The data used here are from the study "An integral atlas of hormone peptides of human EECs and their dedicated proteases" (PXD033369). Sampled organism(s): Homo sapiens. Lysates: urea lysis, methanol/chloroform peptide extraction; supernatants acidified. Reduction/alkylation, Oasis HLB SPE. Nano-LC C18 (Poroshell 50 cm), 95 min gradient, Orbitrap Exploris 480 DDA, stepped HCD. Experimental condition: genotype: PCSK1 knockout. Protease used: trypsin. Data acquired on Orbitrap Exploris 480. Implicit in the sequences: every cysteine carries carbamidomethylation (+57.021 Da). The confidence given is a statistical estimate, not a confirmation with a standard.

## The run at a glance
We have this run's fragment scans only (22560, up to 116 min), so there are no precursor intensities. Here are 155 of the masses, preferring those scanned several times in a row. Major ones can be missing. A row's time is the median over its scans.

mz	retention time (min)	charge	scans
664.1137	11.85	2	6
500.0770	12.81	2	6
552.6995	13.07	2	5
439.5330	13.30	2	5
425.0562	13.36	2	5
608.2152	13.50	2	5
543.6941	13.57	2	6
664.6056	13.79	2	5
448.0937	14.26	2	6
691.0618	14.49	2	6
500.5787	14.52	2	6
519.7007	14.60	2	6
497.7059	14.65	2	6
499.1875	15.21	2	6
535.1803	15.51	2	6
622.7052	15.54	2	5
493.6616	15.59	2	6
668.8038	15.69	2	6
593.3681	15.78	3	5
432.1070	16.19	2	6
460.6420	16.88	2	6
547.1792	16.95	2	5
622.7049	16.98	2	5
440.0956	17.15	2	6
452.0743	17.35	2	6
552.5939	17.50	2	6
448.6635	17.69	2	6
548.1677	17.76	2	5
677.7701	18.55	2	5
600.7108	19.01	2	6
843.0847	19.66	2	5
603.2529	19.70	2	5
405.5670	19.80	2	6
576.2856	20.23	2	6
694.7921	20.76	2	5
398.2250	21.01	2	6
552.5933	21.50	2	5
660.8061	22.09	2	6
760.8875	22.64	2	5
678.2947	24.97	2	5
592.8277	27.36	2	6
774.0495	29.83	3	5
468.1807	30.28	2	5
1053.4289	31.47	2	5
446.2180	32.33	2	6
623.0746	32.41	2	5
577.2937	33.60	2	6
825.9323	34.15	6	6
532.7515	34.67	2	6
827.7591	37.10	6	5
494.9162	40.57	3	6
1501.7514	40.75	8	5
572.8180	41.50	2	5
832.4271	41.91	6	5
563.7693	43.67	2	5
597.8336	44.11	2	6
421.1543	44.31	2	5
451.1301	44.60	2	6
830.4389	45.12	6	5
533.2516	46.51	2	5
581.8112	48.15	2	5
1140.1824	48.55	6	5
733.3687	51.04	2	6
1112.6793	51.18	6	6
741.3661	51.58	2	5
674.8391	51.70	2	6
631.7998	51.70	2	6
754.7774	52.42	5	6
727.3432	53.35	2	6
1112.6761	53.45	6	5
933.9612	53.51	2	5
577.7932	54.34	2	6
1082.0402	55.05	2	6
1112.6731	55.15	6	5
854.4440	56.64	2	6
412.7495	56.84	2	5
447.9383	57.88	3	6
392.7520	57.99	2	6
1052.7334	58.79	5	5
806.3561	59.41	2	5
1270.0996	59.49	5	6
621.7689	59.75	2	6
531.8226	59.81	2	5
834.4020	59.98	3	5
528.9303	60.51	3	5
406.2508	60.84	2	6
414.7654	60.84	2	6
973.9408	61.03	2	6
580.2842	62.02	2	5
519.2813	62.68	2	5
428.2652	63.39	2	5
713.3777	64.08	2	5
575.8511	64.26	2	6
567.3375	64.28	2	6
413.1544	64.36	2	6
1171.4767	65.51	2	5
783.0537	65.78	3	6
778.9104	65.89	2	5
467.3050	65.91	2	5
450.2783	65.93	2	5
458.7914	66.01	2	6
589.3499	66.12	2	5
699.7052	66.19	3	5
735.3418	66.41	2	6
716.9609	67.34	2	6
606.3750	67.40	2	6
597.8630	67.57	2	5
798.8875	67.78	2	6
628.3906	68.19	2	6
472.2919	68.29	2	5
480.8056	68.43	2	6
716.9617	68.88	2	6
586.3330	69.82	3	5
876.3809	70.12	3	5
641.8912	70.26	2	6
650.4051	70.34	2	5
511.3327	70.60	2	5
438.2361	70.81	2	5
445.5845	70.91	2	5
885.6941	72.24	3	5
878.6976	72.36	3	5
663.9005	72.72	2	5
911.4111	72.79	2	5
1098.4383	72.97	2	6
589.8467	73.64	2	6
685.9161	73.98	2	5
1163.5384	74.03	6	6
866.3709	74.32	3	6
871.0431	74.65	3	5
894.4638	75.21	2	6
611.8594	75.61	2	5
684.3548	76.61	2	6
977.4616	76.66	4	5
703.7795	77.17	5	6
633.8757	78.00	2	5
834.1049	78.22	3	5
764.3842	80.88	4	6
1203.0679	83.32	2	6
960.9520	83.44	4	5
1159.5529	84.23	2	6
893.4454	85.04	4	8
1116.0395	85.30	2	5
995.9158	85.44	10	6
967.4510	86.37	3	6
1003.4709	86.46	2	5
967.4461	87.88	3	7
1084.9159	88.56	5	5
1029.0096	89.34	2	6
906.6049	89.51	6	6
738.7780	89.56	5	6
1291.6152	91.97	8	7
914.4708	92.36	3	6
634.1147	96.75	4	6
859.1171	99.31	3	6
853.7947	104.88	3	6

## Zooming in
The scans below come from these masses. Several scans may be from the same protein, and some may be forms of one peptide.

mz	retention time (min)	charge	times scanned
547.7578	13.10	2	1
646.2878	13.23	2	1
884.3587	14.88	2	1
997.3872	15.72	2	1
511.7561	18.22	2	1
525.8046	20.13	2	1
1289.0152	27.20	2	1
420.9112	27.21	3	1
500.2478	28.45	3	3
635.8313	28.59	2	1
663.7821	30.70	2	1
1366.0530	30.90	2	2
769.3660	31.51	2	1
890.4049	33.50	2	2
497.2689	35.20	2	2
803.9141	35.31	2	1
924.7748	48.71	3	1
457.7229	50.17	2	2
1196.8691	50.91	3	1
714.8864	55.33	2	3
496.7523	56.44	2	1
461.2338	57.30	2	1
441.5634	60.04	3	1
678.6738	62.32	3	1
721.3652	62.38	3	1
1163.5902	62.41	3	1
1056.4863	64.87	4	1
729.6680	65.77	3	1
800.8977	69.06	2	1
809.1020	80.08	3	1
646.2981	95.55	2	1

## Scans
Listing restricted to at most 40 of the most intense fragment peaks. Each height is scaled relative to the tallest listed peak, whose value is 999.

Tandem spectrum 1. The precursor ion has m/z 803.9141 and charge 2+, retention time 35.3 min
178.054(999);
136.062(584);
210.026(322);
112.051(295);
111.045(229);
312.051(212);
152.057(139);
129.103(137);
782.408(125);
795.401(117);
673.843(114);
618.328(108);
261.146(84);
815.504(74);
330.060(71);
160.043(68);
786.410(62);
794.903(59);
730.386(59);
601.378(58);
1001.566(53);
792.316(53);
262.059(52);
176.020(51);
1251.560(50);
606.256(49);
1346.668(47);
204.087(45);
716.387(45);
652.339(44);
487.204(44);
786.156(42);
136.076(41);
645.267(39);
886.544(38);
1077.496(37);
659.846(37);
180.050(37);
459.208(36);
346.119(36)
Candidate sequences:
1) [Carbamyl]-TSKKITIADCGQLE (confidence 35%)
2) another sequence or form (confidence 65%)
Ion assignments:
261.146  y2
606.256  y5
792.316  y7
601.378  b5
815.504  b7
886.544  b8
1001.566  b9
1346.668  b12
673.843  b12++
730.386  b13++
794.903  prec-H2O++
795.401  prec-NH3++

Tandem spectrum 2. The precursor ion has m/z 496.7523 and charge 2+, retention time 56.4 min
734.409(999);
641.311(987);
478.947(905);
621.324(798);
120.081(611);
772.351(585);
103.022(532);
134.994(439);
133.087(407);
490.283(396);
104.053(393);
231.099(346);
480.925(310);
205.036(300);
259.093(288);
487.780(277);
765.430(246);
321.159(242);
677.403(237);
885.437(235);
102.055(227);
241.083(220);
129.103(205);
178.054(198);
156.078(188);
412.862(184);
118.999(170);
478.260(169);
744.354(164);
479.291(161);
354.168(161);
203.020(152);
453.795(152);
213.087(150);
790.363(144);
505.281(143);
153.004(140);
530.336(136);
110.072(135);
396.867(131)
Candidate sequences:
1) EELMRMLA (confidence 99%)
Ion assignments:
490.283  y4
621.324  y5
734.409  y6
259.093  b2
790.363  b6
241.083  b2-H2O
354.168  b3-H2O
641.311  b5-H2O
321.159  b5-H2O++
772.351  b6-H2O
885.437  b7-H2O
102.055  a1
231.099  a2
104.053  Imm-M

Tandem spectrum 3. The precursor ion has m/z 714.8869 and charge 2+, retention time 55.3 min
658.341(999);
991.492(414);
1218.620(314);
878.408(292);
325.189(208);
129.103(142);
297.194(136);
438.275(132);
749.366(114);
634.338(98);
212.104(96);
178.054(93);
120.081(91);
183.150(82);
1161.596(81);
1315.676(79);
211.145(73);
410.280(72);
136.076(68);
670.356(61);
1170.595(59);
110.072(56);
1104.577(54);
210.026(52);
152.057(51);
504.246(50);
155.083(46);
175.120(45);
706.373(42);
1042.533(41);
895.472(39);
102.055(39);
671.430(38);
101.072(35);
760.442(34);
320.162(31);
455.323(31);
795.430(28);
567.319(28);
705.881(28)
Candidate sequences:
1) IPGGIIEDSCVLR (confidence 99%)
Ion assignments:
175.120  y1
634.338  y5
749.366  y6
878.408  y7
991.492  y8
1104.577  y9
1161.596  y10
1218.620  y11
1315.676  y12
658.341  y12++
211.145  b2
325.189  b4
438.275  b5
795.430  b8
183.150  a2
297.194  a4
410.280  a5
705.881  prec-H2O++
706.373  prec-NH3++
155.083  internal PG
212.104  internal PGG
567.319  internal PGGIIE
102.055  Imm-E

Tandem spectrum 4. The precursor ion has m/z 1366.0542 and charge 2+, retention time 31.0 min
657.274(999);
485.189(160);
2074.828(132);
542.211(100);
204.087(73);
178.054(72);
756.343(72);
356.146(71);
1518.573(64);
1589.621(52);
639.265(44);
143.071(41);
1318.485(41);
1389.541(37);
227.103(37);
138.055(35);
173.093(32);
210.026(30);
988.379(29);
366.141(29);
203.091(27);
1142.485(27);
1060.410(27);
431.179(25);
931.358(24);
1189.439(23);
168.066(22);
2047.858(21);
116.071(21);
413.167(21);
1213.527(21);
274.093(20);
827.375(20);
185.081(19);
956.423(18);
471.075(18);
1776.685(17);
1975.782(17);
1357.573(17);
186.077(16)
Candidate sequences:
1) REEEEEEEEEAEAGEEAVPEEEGP (confidence 99%)
Ion assignments:
116.071  y1
173.093  y2
431.179  y4
657.274  y6
756.343  y7
827.375  y8
956.423  y9
1142.485  y11
1213.527  y12
931.358  b7
1060.410  b8
1189.439  b9
1318.485  b10
1389.541  b11
1518.573  b12
1589.621  b13
1975.782  b17
988.379  b17++
2074.828  b18
413.167  y4-H2O
542.211  y5-H2O
639.265  y6-H2O
227.103  internal PE
356.146  internal PEE
485.189  internal PEEE

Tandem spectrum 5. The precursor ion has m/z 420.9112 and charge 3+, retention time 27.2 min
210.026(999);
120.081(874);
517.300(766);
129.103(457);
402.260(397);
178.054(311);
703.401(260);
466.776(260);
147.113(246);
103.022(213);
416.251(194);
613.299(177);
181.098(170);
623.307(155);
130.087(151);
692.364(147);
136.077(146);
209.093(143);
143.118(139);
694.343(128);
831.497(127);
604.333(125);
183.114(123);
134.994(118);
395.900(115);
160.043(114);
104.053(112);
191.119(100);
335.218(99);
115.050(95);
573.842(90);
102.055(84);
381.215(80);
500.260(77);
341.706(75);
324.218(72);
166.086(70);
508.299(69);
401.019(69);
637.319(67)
Candidate sequences:
1) GGLTTKVQESLK (confidence 99%)
Ion assignments:
147.113  y1
604.333  y5
703.401  y6
831.497  y7
416.251  y7++
466.776  y8++
517.300  y9++
573.842  y10++
115.050  b2
129.103  y1-H2O
130.087  y1-NH3
508.299  y9-H2O++
102.055  Imm-E

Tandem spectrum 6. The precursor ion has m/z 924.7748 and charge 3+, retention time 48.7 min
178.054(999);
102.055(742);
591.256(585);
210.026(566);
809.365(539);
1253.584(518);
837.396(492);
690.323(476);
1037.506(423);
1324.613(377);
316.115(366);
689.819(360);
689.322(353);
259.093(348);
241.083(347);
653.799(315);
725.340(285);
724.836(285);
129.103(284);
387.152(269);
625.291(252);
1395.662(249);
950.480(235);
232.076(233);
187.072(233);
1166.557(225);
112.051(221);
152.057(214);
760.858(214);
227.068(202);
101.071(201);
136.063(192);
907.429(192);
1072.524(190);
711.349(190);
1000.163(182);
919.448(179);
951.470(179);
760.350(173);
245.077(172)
Candidate sequences:
1) ACQGKYTPSGQAGAAASESLFVSNHAY (confidence 99%)
Ion assignments:
591.256  y5
690.323  y6
837.396  y7
950.480  y8
1037.506  y9
1166.557  y10
1253.584  y11
1324.613  y12
1395.662  y13
232.076  b2
809.365  b7
625.291  b12++
653.799  b13++
689.322  b14++
724.836  b15++
760.350  b16++
689.819  y13-NH3++
725.340  y14-NH3++
101.071  Imm-Q
102.055  Imm-E
760.858  b16++ 13C

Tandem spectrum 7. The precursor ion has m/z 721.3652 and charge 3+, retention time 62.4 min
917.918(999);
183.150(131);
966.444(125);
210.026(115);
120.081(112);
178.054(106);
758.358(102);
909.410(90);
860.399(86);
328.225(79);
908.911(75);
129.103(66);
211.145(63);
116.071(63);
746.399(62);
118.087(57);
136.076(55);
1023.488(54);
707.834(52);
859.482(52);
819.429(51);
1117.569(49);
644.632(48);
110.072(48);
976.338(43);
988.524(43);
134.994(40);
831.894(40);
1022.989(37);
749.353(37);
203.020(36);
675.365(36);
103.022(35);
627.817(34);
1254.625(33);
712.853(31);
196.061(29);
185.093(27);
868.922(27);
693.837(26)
Candidate sequences:
1) GARYNLAIEEHCTFGDPIV (confidence 99%)
Ion assignments:
118.087  y1
328.225  y3
675.365  b6
746.399  b7
859.482  b8
988.524  b9
1117.569  b10
1254.625  b11
627.817  b11++
707.834  b12++
758.358  b13++
831.894  b14++
860.399  b15++
917.918  b16++
966.444  b17++
1022.989  b18++
749.353  b13-H2O++
908.911  b16-H2O++
909.410  b16-NH3++
183.150  internal PI-CO
211.145  internal PI
110.072  Imm-H
120.081  Imm-F
136.076  Imm-Y
1023.488  b18++ 13C

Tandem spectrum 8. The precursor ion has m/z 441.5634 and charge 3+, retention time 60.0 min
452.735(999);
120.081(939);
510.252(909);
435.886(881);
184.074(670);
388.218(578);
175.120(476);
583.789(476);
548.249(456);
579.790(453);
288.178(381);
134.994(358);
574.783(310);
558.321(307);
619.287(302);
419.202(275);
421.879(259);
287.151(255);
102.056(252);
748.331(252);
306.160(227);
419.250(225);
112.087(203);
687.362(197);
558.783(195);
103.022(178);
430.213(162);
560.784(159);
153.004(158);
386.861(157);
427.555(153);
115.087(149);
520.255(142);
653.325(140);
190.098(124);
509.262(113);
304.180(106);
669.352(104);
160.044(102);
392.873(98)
Candidate sequences:
1) [Gln->pyro-Glu]-QAHVELAERMR (confidence 85%)
2) another sequence or form (confidence 15%)
Ion assignments:
175.120  y1
306.160  y2
388.218  y6++
452.735  y7++
419.202  b4
548.249  b5
509.262  b9++
574.783  b10++
287.151  y4-H2O++
520.255  a5
435.886  prec-NH3+++
102.056  Imm-E
112.087  Imm-R-NH3

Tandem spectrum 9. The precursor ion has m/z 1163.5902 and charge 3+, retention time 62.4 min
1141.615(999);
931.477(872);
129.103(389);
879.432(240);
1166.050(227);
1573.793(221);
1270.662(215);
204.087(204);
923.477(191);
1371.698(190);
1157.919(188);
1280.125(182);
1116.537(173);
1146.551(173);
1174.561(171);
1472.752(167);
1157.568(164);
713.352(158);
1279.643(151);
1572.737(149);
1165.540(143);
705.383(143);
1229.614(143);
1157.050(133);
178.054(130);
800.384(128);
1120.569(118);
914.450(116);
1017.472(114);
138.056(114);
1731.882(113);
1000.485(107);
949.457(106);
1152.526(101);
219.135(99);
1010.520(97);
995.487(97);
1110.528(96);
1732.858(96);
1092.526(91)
Candidate sequences:
1) GTKPAGGDFGEVLNSAANASATTTEPLPEKTQESL (confidence 90%)
Ion assignments:
219.135  y2
705.383  y6
931.477  y8
1141.615  y10
1270.662  y11
1371.698  y12
1472.752  y13
1573.793  y14
1731.882  y16
1017.472  b11
1116.537  b12
1229.614  b13
879.432  b19++
1174.561  b25++
1279.643  b27++
914.450  y8-NH3
949.457  b21-H2O++
1000.485  b22-NH3++
1165.540  b25-H2O++
1166.050  b25-NH3++
1157.568  prec-H2O+++
1157.919  prec-NH3+++
713.352  internal PEKTQE

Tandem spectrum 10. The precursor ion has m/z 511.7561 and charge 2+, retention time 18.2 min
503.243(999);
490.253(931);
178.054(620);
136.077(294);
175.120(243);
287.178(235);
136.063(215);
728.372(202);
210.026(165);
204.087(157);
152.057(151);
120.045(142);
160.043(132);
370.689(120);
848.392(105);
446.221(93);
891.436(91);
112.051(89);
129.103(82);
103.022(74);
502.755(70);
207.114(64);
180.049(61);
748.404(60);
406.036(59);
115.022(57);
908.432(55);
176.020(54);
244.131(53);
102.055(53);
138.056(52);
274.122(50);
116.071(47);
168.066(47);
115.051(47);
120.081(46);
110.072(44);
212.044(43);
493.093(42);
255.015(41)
Candidate sequences:
1) [Carbamyl]-AYGDRIER (confidence 30%)
2) another sequence or form (confidence 70%)
Ion assignments:
175.120  y1
287.178  y4++
115.051  b1
848.392  b7
728.372  y6-NH3
891.436  y7-NH3
446.221  y7-NH3++
502.755  prec-H2O++
503.243  prec-NH3++
102.055  Imm-E
136.077  Imm-Y

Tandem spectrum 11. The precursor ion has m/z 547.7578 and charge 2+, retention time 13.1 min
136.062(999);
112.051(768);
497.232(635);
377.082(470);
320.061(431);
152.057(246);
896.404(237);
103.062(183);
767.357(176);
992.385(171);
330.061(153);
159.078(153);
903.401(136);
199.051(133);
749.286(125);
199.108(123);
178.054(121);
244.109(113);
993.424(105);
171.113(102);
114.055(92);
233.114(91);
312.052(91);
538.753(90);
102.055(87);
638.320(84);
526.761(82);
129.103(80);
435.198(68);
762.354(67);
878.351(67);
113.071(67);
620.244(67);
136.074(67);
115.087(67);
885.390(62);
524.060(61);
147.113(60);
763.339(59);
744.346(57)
Candidate sequences:
1) TPEEEAQYK (confidence 99%)
Ion assignments:
147.113  y1
638.320  y5
767.357  y6
896.404  y7
497.232  y8++
199.108  b2
129.103  y1-H2O
171.113  a2
538.753  prec-H2O++
102.055  Imm-E
136.074  Imm-Y

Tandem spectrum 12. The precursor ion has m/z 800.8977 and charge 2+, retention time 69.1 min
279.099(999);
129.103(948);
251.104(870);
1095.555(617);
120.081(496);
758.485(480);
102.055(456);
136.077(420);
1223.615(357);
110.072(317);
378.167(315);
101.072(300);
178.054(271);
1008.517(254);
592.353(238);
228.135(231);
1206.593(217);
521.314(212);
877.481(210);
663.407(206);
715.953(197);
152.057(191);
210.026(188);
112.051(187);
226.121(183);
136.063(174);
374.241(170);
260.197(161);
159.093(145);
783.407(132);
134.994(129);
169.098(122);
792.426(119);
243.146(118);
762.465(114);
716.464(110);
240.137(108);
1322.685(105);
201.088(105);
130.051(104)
Candidate sequences:
1) DYVQSMDVAAFNKI (confidence 99%)
Ion assignments:
260.197  y2
374.241  y3
521.314  y4
592.353  y5
877.481  y8
1008.517  y9
1095.555  y10
1223.615  y11
1322.685  y12
279.099  b2
378.167  b3
1206.593  y11-NH3
251.104  a2
228.135  internal VQ
243.146  internal NK
101.072  Imm-Q
120.081  Imm-F
136.077  Imm-Y

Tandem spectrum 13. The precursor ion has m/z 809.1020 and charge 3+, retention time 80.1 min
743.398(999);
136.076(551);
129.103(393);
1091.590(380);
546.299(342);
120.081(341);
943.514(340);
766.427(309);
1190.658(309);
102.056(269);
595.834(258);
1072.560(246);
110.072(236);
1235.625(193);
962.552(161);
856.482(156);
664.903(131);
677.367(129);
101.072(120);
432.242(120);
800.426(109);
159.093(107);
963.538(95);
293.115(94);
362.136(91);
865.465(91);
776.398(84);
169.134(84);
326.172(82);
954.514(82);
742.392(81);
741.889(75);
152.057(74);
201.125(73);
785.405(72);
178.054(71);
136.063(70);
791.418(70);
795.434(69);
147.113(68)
Candidate sequences:
1) RLGPGGLDPVEVYESLPEELQK (confidence 90%)
Ion assignments:
147.113  y1
743.398  y6
856.482  y7
943.514  y8
1072.560  y9
1235.625  y10
766.427  b8
432.242  b9++
962.552  b10
1091.590  b11
546.299  b11++
1190.658  b12
595.834  b12++
677.367  b13++
741.889  b14++
785.405  b15++
129.103  y1-H2O
776.398  b15-H2O++
201.125  internal SL
293.115  internal YE
326.172  internal LDP
101.072  Imm-Q
102.056  Imm-E
136.076  Imm-Y
742.392  b14++ 13C

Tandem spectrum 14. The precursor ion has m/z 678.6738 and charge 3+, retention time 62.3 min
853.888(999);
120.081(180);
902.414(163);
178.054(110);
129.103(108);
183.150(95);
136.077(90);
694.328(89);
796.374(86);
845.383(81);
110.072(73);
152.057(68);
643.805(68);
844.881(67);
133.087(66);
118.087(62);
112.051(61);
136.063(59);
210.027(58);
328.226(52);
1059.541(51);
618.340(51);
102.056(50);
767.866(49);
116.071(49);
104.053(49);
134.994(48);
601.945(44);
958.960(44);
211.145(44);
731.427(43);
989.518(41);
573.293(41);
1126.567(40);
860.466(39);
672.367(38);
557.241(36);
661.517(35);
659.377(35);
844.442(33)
Against scan 7, the neutral mass is about 128.07 Da lighter. The peaks in common include that scan's y1 and y3. Shifted by that mass, divided by the ion's charge: that scan's b7 to 618.340 (b5 here), b9 to 860.466 (b7 here), b11 to 1126.567 (b9 here), b12++ to 643.805 (b10++ here), b13++ to 694.328 (b11++ here).
Candidate sequences:
1) RYNLAIEEHCTFGDPIV (confidence 99%)
Ion assignments:
118.087  y1
328.226  y3
618.340  b5
731.427  b6
860.466  b7
989.518  b8
1126.567  b9
643.805  b10++
694.328  b11++
767.866  b12++
796.374  b13++
853.888  b14++
902.414  b15++
958.960  b16++
844.881  b14-H2O++
845.383  b14-NH3++
183.150  internal PI-CO
211.145  internal PI
102.056  Imm-E
110.072  Imm-H
120.081  Imm-F
136.077  Imm-Y

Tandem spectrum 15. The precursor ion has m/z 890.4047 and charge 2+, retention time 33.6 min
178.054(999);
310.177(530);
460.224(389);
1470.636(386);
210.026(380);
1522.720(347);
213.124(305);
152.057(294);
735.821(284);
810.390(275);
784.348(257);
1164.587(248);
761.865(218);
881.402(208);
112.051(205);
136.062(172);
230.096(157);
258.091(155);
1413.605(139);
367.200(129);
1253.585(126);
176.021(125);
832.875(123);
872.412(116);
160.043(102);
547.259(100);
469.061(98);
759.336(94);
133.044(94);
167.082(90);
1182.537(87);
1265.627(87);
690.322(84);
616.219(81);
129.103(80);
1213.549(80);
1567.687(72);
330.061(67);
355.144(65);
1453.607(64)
Candidate sequences:
1) CPPCTPERLAACGPPP (confidence 99%)
Ion assignments:
213.124  y2
310.177  y3
367.200  y4
1164.587  y11
1265.627  y12
1522.720  y14
761.865  y14++
810.390  y15++
258.091  b2
355.144  b3
616.219  b5
1182.537  b10
1253.585  b11
1413.605  b12
1470.636  b13
735.821  b13++
1567.687  b14
784.348  b14++
832.875  b15++
1453.607  b13-NH3
133.044  a1
230.096  a2
881.402  prec-H2O++

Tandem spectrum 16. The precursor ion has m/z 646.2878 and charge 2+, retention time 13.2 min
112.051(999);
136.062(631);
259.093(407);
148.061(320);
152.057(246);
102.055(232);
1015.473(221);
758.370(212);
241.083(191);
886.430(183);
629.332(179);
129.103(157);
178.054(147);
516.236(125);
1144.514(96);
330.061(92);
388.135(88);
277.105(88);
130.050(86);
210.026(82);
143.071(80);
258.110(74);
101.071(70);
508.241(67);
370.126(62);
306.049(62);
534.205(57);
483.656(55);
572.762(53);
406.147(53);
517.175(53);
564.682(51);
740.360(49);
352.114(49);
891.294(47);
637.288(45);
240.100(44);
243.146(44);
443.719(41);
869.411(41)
Candidate sequences:
1) GGKSGELEQEEE (confidence 99%)
Ion assignments:
148.061  y1
277.105  y2
406.147  y3
534.205  y4
243.146  b3
629.332  b7
758.370  b8
886.430  b9
443.719  b9++
1015.473  b10
508.241  b10++
1144.514  b11
572.762  b11++
130.050  y1-H2O
259.093  y2-H2O
388.135  y3-H2O
517.175  y4-NH3
740.360  b8-H2O
869.411  b9-NH3
637.288  prec-H2O++
240.100  internal EQ-H2O
258.110  internal EQ
101.071  Imm-Q
102.055  Imm-E

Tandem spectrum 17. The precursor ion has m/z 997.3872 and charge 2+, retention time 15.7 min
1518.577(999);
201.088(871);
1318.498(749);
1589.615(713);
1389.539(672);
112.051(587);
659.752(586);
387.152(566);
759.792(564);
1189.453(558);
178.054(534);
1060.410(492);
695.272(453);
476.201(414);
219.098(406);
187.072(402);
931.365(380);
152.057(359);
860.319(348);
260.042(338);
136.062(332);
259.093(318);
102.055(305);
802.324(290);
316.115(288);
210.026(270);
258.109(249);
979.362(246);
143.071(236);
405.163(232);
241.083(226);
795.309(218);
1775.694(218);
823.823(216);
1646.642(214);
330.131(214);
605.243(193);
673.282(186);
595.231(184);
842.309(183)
Compared with scan 4, the neutral mass is about 737.33 Da lighter. Recurring here: that scan's b7, b8, b9, b10, b11, b12 and b13. Shifted by that mass: scan 4's y12 to 476.201 (y5 here).
Candidate sequences:
1) REEEEEEEEEAEAGEEA (confidence 99%)
Ion assignments:
219.098  y2
405.163  y4
476.201  y5
605.243  y6
673.282  b5
802.324  b6
931.365  b7
1060.410  b8
1189.453  b9
595.231  b9++
1318.498  b10
659.752  b10++
1389.539  b11
695.272  b11++
1518.577  b12
759.792  b12++
1589.615  b13
795.309  b13++
1646.642  b14
823.823  b14++
1775.694  b15
201.088  y2-H2O
330.131  y3-H2O
387.152  y4-H2O
187.072  internal GE
241.083  internal EE-H2O
258.109  internal EAG
259.093  internal EE
316.115  internal GEE
102.055  Imm-E

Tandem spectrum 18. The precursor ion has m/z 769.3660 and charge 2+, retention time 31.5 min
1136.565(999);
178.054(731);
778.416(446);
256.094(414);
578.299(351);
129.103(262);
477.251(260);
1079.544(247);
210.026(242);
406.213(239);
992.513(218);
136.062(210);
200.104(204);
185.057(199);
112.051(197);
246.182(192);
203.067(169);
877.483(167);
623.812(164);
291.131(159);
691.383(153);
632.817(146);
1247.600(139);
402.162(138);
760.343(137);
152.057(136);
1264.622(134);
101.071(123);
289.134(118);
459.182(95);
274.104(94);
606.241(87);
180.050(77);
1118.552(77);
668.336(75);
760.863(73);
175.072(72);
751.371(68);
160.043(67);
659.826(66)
Candidate sequences:
1) DSAQGSDVSLTACKV (confidence 99%)
Ion assignments:
246.182  y2
406.213  y3
477.251  y4
578.299  y5
691.383  y6
778.416  y7
877.483  y8
992.513  y9
1079.544  y10
1136.565  y11
1264.622  y12
632.817  y12++
668.336  y13++
203.067  b2
274.104  b3
402.162  b4
459.182  b5
1118.552  y11-H2O
1247.600  y12-NH3
623.812  y12-H2O++
659.826  y13-NH3++
185.057  b2-H2O
256.094  b3-H2O
175.072  a2
200.104  internal AQ
289.134  internal CK
101.071  Imm-Q

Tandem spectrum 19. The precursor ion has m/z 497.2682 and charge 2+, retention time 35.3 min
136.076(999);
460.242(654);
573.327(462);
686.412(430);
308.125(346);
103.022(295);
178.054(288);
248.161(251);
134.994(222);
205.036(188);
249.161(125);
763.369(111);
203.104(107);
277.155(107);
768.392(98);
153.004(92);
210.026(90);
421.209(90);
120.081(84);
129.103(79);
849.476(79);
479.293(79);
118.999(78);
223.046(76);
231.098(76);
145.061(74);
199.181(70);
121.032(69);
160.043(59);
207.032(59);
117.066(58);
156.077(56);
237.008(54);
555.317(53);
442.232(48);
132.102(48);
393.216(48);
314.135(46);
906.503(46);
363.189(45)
Candidate sequences:
1) SGYLLPDTK (confidence 99%)
Ion assignments:
248.161  y2
363.189  y3
460.242  y4
573.327  y5
686.412  y6
849.476  y7
906.503  y8
145.061  b2
308.125  b3
421.209  b4
129.103  y1-H2O
442.232  y4-H2O
555.317  y5-H2O
117.066  a2
393.216  a4
249.161  internal YL-CO
277.155  internal YL
314.135  internal PDT
136.076  Imm-Y

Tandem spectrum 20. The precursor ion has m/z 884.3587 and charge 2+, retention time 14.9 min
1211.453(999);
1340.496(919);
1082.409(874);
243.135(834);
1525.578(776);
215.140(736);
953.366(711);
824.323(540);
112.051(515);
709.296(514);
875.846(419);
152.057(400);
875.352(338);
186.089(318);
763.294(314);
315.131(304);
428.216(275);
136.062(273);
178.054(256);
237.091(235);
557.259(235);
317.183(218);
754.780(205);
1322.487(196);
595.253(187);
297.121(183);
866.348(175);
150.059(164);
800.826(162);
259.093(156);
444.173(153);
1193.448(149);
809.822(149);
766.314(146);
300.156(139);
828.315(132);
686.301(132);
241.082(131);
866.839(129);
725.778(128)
Candidate sequences:
1) LEGQEEEEDNRDSSM (confidence 99%)
Ion assignments:
150.059  y1
237.091  y2
595.253  y5
709.296  y6
824.323  y7
953.366  y8
1082.409  y9
1211.453  y10
1340.496  y11
1525.578  y13
763.294  y13++
243.135  b2
300.156  b3
428.216  b4
557.259  b5
686.301  b6
766.314  b13++
809.822  b14++
1193.448  y10-H2O
1322.487  y11-H2O
725.778  y12-H2O++
754.780  y13-NH3++
800.826  b14-H2O++
215.140  a2
875.352  prec-H2O++
875.846  prec-NH3++
186.089  internal GQ
241.082  internal EE-H2O
259.093  internal EE
297.121  internal EGQ-H2O
315.131  internal EGQ
444.173  internal EGQE

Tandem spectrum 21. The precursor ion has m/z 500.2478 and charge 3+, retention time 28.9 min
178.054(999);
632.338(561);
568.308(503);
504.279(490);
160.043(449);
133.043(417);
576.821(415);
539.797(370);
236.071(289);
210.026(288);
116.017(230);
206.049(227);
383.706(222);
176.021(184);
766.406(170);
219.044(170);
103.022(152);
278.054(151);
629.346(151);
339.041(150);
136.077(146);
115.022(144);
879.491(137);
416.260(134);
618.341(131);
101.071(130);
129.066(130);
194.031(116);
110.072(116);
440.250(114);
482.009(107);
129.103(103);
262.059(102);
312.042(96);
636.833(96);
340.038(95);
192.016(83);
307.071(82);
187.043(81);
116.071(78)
Candidate sequences:
1) MREIVHIQAGQCG (confidence 50%)
2) MREIVHLQAGQCG (confidence 50%)
Ion assignments (best match):
236.071  y2
629.346  b5
766.406  b6
383.706  b6++
879.491  b7
440.250  b7++
504.279  b8++
539.797  b9++
568.308  b10++
632.338  b11++
101.071  Imm-Q
110.072  Imm-H
133.043  Imm-C(cam)

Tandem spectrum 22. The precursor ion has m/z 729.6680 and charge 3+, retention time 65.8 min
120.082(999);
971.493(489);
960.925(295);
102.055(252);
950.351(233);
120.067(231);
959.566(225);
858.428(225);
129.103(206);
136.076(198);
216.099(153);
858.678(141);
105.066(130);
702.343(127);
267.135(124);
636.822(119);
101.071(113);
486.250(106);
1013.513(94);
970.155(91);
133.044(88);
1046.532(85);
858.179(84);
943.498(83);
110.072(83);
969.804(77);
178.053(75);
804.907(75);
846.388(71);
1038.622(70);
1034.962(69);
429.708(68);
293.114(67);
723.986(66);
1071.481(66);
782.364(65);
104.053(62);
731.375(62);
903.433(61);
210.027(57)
Candidate sequences:
1) GSCFHRIIPGFMCQGGDFT (confidence 90%)
Ion assignments:
120.067  y1
267.135  y2
429.708  b7++
971.493  b8
486.250  b8++
636.822  b11++
702.343  b12++
782.364  b13++
846.388  b14++
960.925  b17++
102.055  y1-H2O
943.498  a8
723.986  prec-NH3+++
101.071  Imm-Q
104.053  Imm-M
110.072  Imm-H
120.082  Imm-F
133.044  Imm-C(cam)

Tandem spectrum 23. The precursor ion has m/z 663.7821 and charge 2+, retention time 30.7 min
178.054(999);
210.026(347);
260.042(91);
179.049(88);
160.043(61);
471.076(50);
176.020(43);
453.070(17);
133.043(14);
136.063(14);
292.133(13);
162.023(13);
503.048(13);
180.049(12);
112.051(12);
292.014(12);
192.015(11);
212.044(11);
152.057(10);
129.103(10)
Candidate sequences:
1) GIVEQCCTSIC (confidence 60%)
2) another sequence or form (confidence 40%)
Ion assignments:
179.049  y1
292.133  y2
133.043  Imm-C(cam)

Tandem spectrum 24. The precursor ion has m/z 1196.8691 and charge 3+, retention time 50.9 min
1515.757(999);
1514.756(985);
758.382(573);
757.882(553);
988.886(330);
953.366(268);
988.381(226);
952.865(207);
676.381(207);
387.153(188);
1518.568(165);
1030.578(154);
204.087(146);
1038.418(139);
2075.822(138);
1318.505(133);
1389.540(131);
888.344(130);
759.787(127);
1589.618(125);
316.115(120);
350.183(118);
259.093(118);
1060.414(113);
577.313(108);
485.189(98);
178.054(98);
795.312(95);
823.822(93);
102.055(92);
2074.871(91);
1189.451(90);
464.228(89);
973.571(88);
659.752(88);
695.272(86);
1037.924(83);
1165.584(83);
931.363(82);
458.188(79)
Relative to scan 4, this peptide measures about 857.49 Da heavier. Recurring here: that scan's b7, b8, b9, b10, b11, b12, b13 and b17++. Shifted by that mass: scan 4's y2 to 1030.578 (y10 here), y6 to 1514.756 (y14 here).
Candidate sequences:
1) REEEEEEEEEAEAGEEAVPEEEGPTVVLNPHP (confidence 99%)
Ion assignments:
350.183  y3
464.228  y4
577.313  y5
676.381  y6
1030.578  y10
1514.756  y14
757.882  y14++
931.363  b7
1060.414  b8
1189.451  b9
1318.505  b10
659.752  b10++
1389.540  b11
695.272  b11++
1518.568  b12
759.787  b12++
1589.618  b13
795.312  b13++
823.822  b14++
888.344  b15++
952.865  b16++
988.381  b17++
1037.924  b18++
259.093  internal EE
316.115  internal GEE
387.153  internal EAGE
485.189  internal PEEE
102.055  Imm-E
758.382  y14++ 13C
953.366  b16++ 13C
988.886  b17++ 13C
1038.418  b18++ 13C
1515.757  y14 13C

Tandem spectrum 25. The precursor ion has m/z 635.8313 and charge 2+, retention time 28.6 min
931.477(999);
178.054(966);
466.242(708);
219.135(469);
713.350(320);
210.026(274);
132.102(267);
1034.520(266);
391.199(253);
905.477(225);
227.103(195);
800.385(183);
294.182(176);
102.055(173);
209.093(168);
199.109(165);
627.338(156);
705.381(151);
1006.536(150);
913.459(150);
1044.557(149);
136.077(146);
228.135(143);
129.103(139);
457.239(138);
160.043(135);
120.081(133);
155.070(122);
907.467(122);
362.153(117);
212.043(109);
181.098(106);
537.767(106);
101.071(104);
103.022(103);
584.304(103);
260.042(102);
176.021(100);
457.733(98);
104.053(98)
Relative to scan 9, the neutral mass is about 2218.10 Da lighter. Shared peaks include scan 9's y2, y6 and y8.
Candidate sequences:
1) EPLPEKTQESL (confidence 99%)
Ion assignments:
132.102  y1
219.135  y2
705.381  y6
931.477  y8
466.242  y8++
1044.557  y9
227.103  b2
913.459  y8-H2O
457.239  y8-H2O++
457.733  y8-NH3++
209.093  b2-H2O
905.477  b8-H2O
1034.520  b9-H2O
102.055  a1
199.109  a2
584.304  internal PEKTQ
713.350  internal PEKTQE
101.071  Imm-Q

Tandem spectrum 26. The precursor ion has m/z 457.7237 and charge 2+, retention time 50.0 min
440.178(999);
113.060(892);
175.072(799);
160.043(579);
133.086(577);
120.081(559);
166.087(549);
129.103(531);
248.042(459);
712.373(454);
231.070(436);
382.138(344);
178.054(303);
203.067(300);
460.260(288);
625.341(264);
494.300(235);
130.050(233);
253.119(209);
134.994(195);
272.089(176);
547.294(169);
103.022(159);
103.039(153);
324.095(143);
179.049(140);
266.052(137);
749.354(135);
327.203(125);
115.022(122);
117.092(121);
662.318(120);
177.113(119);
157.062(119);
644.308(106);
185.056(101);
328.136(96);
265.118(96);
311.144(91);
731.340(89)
Candidate sequences:
1) DSSMKLSF (confidence 99%)
Ion assignments:
166.087  y1
253.119  y2
494.300  y4
625.341  y5
712.373  y6
203.067  b2
662.318  b6
749.354  b7
185.056  b2-H2O
272.089  b3-H2O
644.308  b6-H2O
731.340  b7-H2O
175.072  a2
460.260  internal SMKL
120.081  Imm-F

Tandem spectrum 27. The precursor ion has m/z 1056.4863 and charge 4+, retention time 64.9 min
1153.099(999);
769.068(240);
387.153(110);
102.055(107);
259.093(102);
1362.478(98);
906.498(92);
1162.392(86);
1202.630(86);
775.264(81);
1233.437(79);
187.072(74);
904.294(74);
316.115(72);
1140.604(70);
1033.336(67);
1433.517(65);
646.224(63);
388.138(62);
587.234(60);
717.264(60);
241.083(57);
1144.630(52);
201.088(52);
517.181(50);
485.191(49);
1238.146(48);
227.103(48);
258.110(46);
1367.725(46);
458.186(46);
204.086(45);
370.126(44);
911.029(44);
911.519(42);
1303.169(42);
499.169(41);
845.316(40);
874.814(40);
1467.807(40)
Candidate sequences:
1) EEEEEEEEEAEAGEEAVPEEEGPTVVLNPHPSLGYKEI (confidence 90%)
Ion assignments:
906.498  y8
1140.604  y10
1367.725  y12
1153.099  y21++
769.068  y21+++
1202.630  y22++
1238.146  y23++
259.093  b2
388.138  b3
517.181  b4
646.224  b5
775.264  b6
1162.392  b9
1233.437  b10
1362.478  b11
1433.517  b12
241.083  b2-H2O
370.126  b3-H2O
499.169  b4-H2O
102.055  a1
187.072  internal GE
201.088  internal EA
227.103  internal PE
258.110  internal EAG
316.115  internal GEE
387.153  internal EAGE
485.191  internal PEEE

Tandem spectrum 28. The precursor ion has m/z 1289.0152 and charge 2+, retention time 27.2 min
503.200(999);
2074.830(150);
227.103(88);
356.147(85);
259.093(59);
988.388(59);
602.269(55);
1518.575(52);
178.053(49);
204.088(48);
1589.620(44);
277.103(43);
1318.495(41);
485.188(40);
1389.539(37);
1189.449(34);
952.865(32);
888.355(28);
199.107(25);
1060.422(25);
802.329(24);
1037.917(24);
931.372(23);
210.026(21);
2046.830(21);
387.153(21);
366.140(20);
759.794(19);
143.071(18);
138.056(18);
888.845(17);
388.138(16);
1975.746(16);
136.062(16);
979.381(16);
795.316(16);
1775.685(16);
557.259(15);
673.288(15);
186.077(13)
Compared with scan 4, this peptide measures about 154.08 Da lighter. Recurring here: that scan's b9, b10, b11, b12, b13, b17, b17++ and b18. Shifted by that mass: scan 4's y4 to 277.103 (y2 here), y6 to 503.200 (y4 here), y7 to 602.269 (y5 here).
Candidate sequences:
1) REEEEEEEEEAEAGEEAVPEEE (confidence 99%)
Ion assignments:
277.103  y2
503.200  y4
602.269  y5
673.288  b5
802.329  b6
931.372  b7
1060.422  b8
1189.449  b9
1318.495  b10
1389.539  b11
1518.575  b12
759.794  b12++
1589.620  b13
795.316  b13++
1775.685  b15
888.355  b15++
952.865  b16++
1975.746  b17
988.388  b17++
2074.830  b18
1037.917  b18++
259.093  y2-H2O
388.138  y3-H2O
485.188  y4-H2O
979.381  b17-H2O++
2046.830  a18
199.107  internal PE-CO
227.103  internal PE
356.147  internal PEE
387.153  internal EAGE

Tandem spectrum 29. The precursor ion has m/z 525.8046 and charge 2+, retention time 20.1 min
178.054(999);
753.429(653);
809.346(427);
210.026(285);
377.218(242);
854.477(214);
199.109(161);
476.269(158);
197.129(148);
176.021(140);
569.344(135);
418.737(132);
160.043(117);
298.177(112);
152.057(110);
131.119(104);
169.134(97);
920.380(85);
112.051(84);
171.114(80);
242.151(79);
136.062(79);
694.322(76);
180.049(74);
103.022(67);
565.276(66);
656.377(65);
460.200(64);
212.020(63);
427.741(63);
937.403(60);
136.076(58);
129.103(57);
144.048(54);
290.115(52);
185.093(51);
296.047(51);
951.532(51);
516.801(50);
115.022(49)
Candidate sequences:
1) VPTPSPTPVR (confidence 99%)
Ion assignments:
569.344  y5
656.377  y6
753.429  y7
377.218  y7++
854.477  y8
427.741  y8++
951.532  y9
476.269  y9++
197.129  b2
298.177  b3
418.737  y8-H2O++
169.134  a2
516.801  prec-H2O++

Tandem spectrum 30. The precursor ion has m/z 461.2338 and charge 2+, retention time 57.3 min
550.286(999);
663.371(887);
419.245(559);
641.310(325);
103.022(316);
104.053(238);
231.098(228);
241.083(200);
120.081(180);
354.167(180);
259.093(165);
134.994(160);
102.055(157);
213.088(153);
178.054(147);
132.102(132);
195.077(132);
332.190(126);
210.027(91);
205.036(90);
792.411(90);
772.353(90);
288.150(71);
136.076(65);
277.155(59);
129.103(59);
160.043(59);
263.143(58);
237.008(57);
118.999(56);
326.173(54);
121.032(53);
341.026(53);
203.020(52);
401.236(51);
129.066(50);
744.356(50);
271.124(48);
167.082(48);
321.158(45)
Relative to scan 2, this peptide measures about 71.04 Da lighter. The peaks in common include scan 2's b2. Moved by the same mass: scan 2's y4 to 419.245 (y3 here), y5 to 550.286 (y4 here), y6 to 663.371 (y5 here).
Candidate sequences:
1) EELMRML (confidence 99%)
Ion assignments:
132.102  y1
263.143  y2
419.245  y3
550.286  y4
663.371  y5
332.190  y5++
792.411  y6
259.093  b2
401.236  y3-H2O
241.083  b2-H2O
354.167  b3-H2O
641.310  b5-H2O
321.158  b5-H2O++
772.353  b6-H2O
102.055  a1
231.098  a2
288.150  internal MR
104.053  Imm-M

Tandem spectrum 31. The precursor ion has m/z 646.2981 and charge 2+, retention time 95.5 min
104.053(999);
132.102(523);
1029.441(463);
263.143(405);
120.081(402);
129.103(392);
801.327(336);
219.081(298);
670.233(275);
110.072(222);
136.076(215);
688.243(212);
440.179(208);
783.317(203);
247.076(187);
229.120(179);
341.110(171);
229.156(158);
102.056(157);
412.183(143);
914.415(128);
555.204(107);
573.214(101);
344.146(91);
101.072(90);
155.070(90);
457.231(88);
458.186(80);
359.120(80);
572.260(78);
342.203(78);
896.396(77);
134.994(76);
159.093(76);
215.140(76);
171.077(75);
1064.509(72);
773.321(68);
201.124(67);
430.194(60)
Candidate sequences:
1) EGGDVDDLLDMI (confidence 99%)
Ion assignments:
132.102  y1
263.143  y2
359.120  b4
458.186  b5
573.214  b6
688.243  b7
801.327  b8
914.415  b9
1029.441  b10
341.110  b4-H2O
440.179  b5-H2O
555.204  b6-H2O
670.233  b7-H2O
783.317  b8-H2O
896.396  b9-H2O
102.056  a1
430.194  a5
201.124  internal DL-CO
219.081  internal DM-CO
229.120  internal DL
247.076  internal DM
342.203  internal DLL
344.146  internal DDL
457.231  internal DDLL
104.053  Imm-M

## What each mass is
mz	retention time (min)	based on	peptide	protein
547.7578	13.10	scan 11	TPEEEAQYK	CALML5, a contaminant
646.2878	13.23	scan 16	GGKSGELEQEEE	CHGA
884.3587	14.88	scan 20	LEGQEEEEDNRDSSM	CHGA
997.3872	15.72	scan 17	REEEEEEEEEAEAGEEA	CHGA
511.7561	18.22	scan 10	[Carbamyl]-AYGDRIER (only a guess)	HSP90B1, if the peptide is right
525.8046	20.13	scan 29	VPTPSPTPVR	BAIAP2L1
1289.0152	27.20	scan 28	REEEEEEEEEAEAGEEAVPEEE	CHGA
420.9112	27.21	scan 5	GGLTTKVQESLK	PDCD6IP
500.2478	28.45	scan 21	MREIVHIQAGQCG (I or L uncertain)	TUBB (or a close relative)
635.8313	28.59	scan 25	EPLPEKTQESL	TPD52
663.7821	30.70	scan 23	GIVEQCCTSIC (uncertain)	INS, if the peptide is right
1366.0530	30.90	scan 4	REEEEEEEEEAEAGEEAVPEEEGP	CHGA
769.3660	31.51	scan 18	DSAQGSDVSLTACKV	HLA-A
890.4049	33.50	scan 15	CPPCTPERLAACGPPP	IGFBP2
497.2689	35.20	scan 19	SGYLLPDTK	HSP90B1
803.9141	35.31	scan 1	[Carbamyl]-TSKKITIADCGQLE (only a guess)	PPIA, if the peptide is right
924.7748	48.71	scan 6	ACQGKYTPSGQAGAAASESLFVSNHAY	ALDOA
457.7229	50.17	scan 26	DSSMKLSF	CHGA
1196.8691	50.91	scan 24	REEEEEEEEEAEAGEEAVPEEEGPTVVLNPHP	CHGA
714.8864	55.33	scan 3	IPGGIIEDSCVLR	CCT3
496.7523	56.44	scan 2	EELMRMLA	ARF1 (or a close relative)
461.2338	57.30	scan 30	EELMRML	ARF1 (or a close relative)
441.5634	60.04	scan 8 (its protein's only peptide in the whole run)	[Gln->pyro-Glu]-QAHVELAERMR	POLD1 (rests on one peptide)
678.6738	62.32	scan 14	RYNLAIEEHCTFGDPIV	CTSZ
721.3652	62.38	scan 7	GARYNLAIEEHCTFGDPIV	CTSZ
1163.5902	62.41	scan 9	GTKPAGGDFGEVLNSAANASATTTEPLPEKTQESL	TPD52
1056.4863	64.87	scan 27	EEEEEEEEEAEAGEEAVPEEEGPTVVLNPHPSLGYKEI	CHGA
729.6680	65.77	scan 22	GSCFHRIIPGFMCQGGDFT	PPIA (or a close relative)
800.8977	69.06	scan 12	DYVQSMDVAAFNKI	EEF1B2
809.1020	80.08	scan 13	RLGPGGLDPVEVYESLPEELQK	CDC37
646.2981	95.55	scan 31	EGGDVDDLLDMI	XRCC5

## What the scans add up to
- Scans 2 and 30: 2 peptides of ADP-ribosylation factor 1 (ARF1, P84077). These scans cover residues 105-112 of its 181 residues. Each could also come from a close relative.
- Scans 4, 16, 17, 20, 24, 26, 27 and 28: 8 peptides of Chromogranin-A (CHGA, P10645). These scans cover residues 227-265, 319-330 and 358-376 of its 457 residues.
- Scans 7 and 14: 2 peptides of Cathepsin Z (CTSZ, Q9UBR2). These scans cover residues 285-303 of its 303 residues.
- Scans 9 and 25: 2 peptides of Tumor protein D52 (TPD52, P55327). These scans cover residues 190-224 of its 224 residues.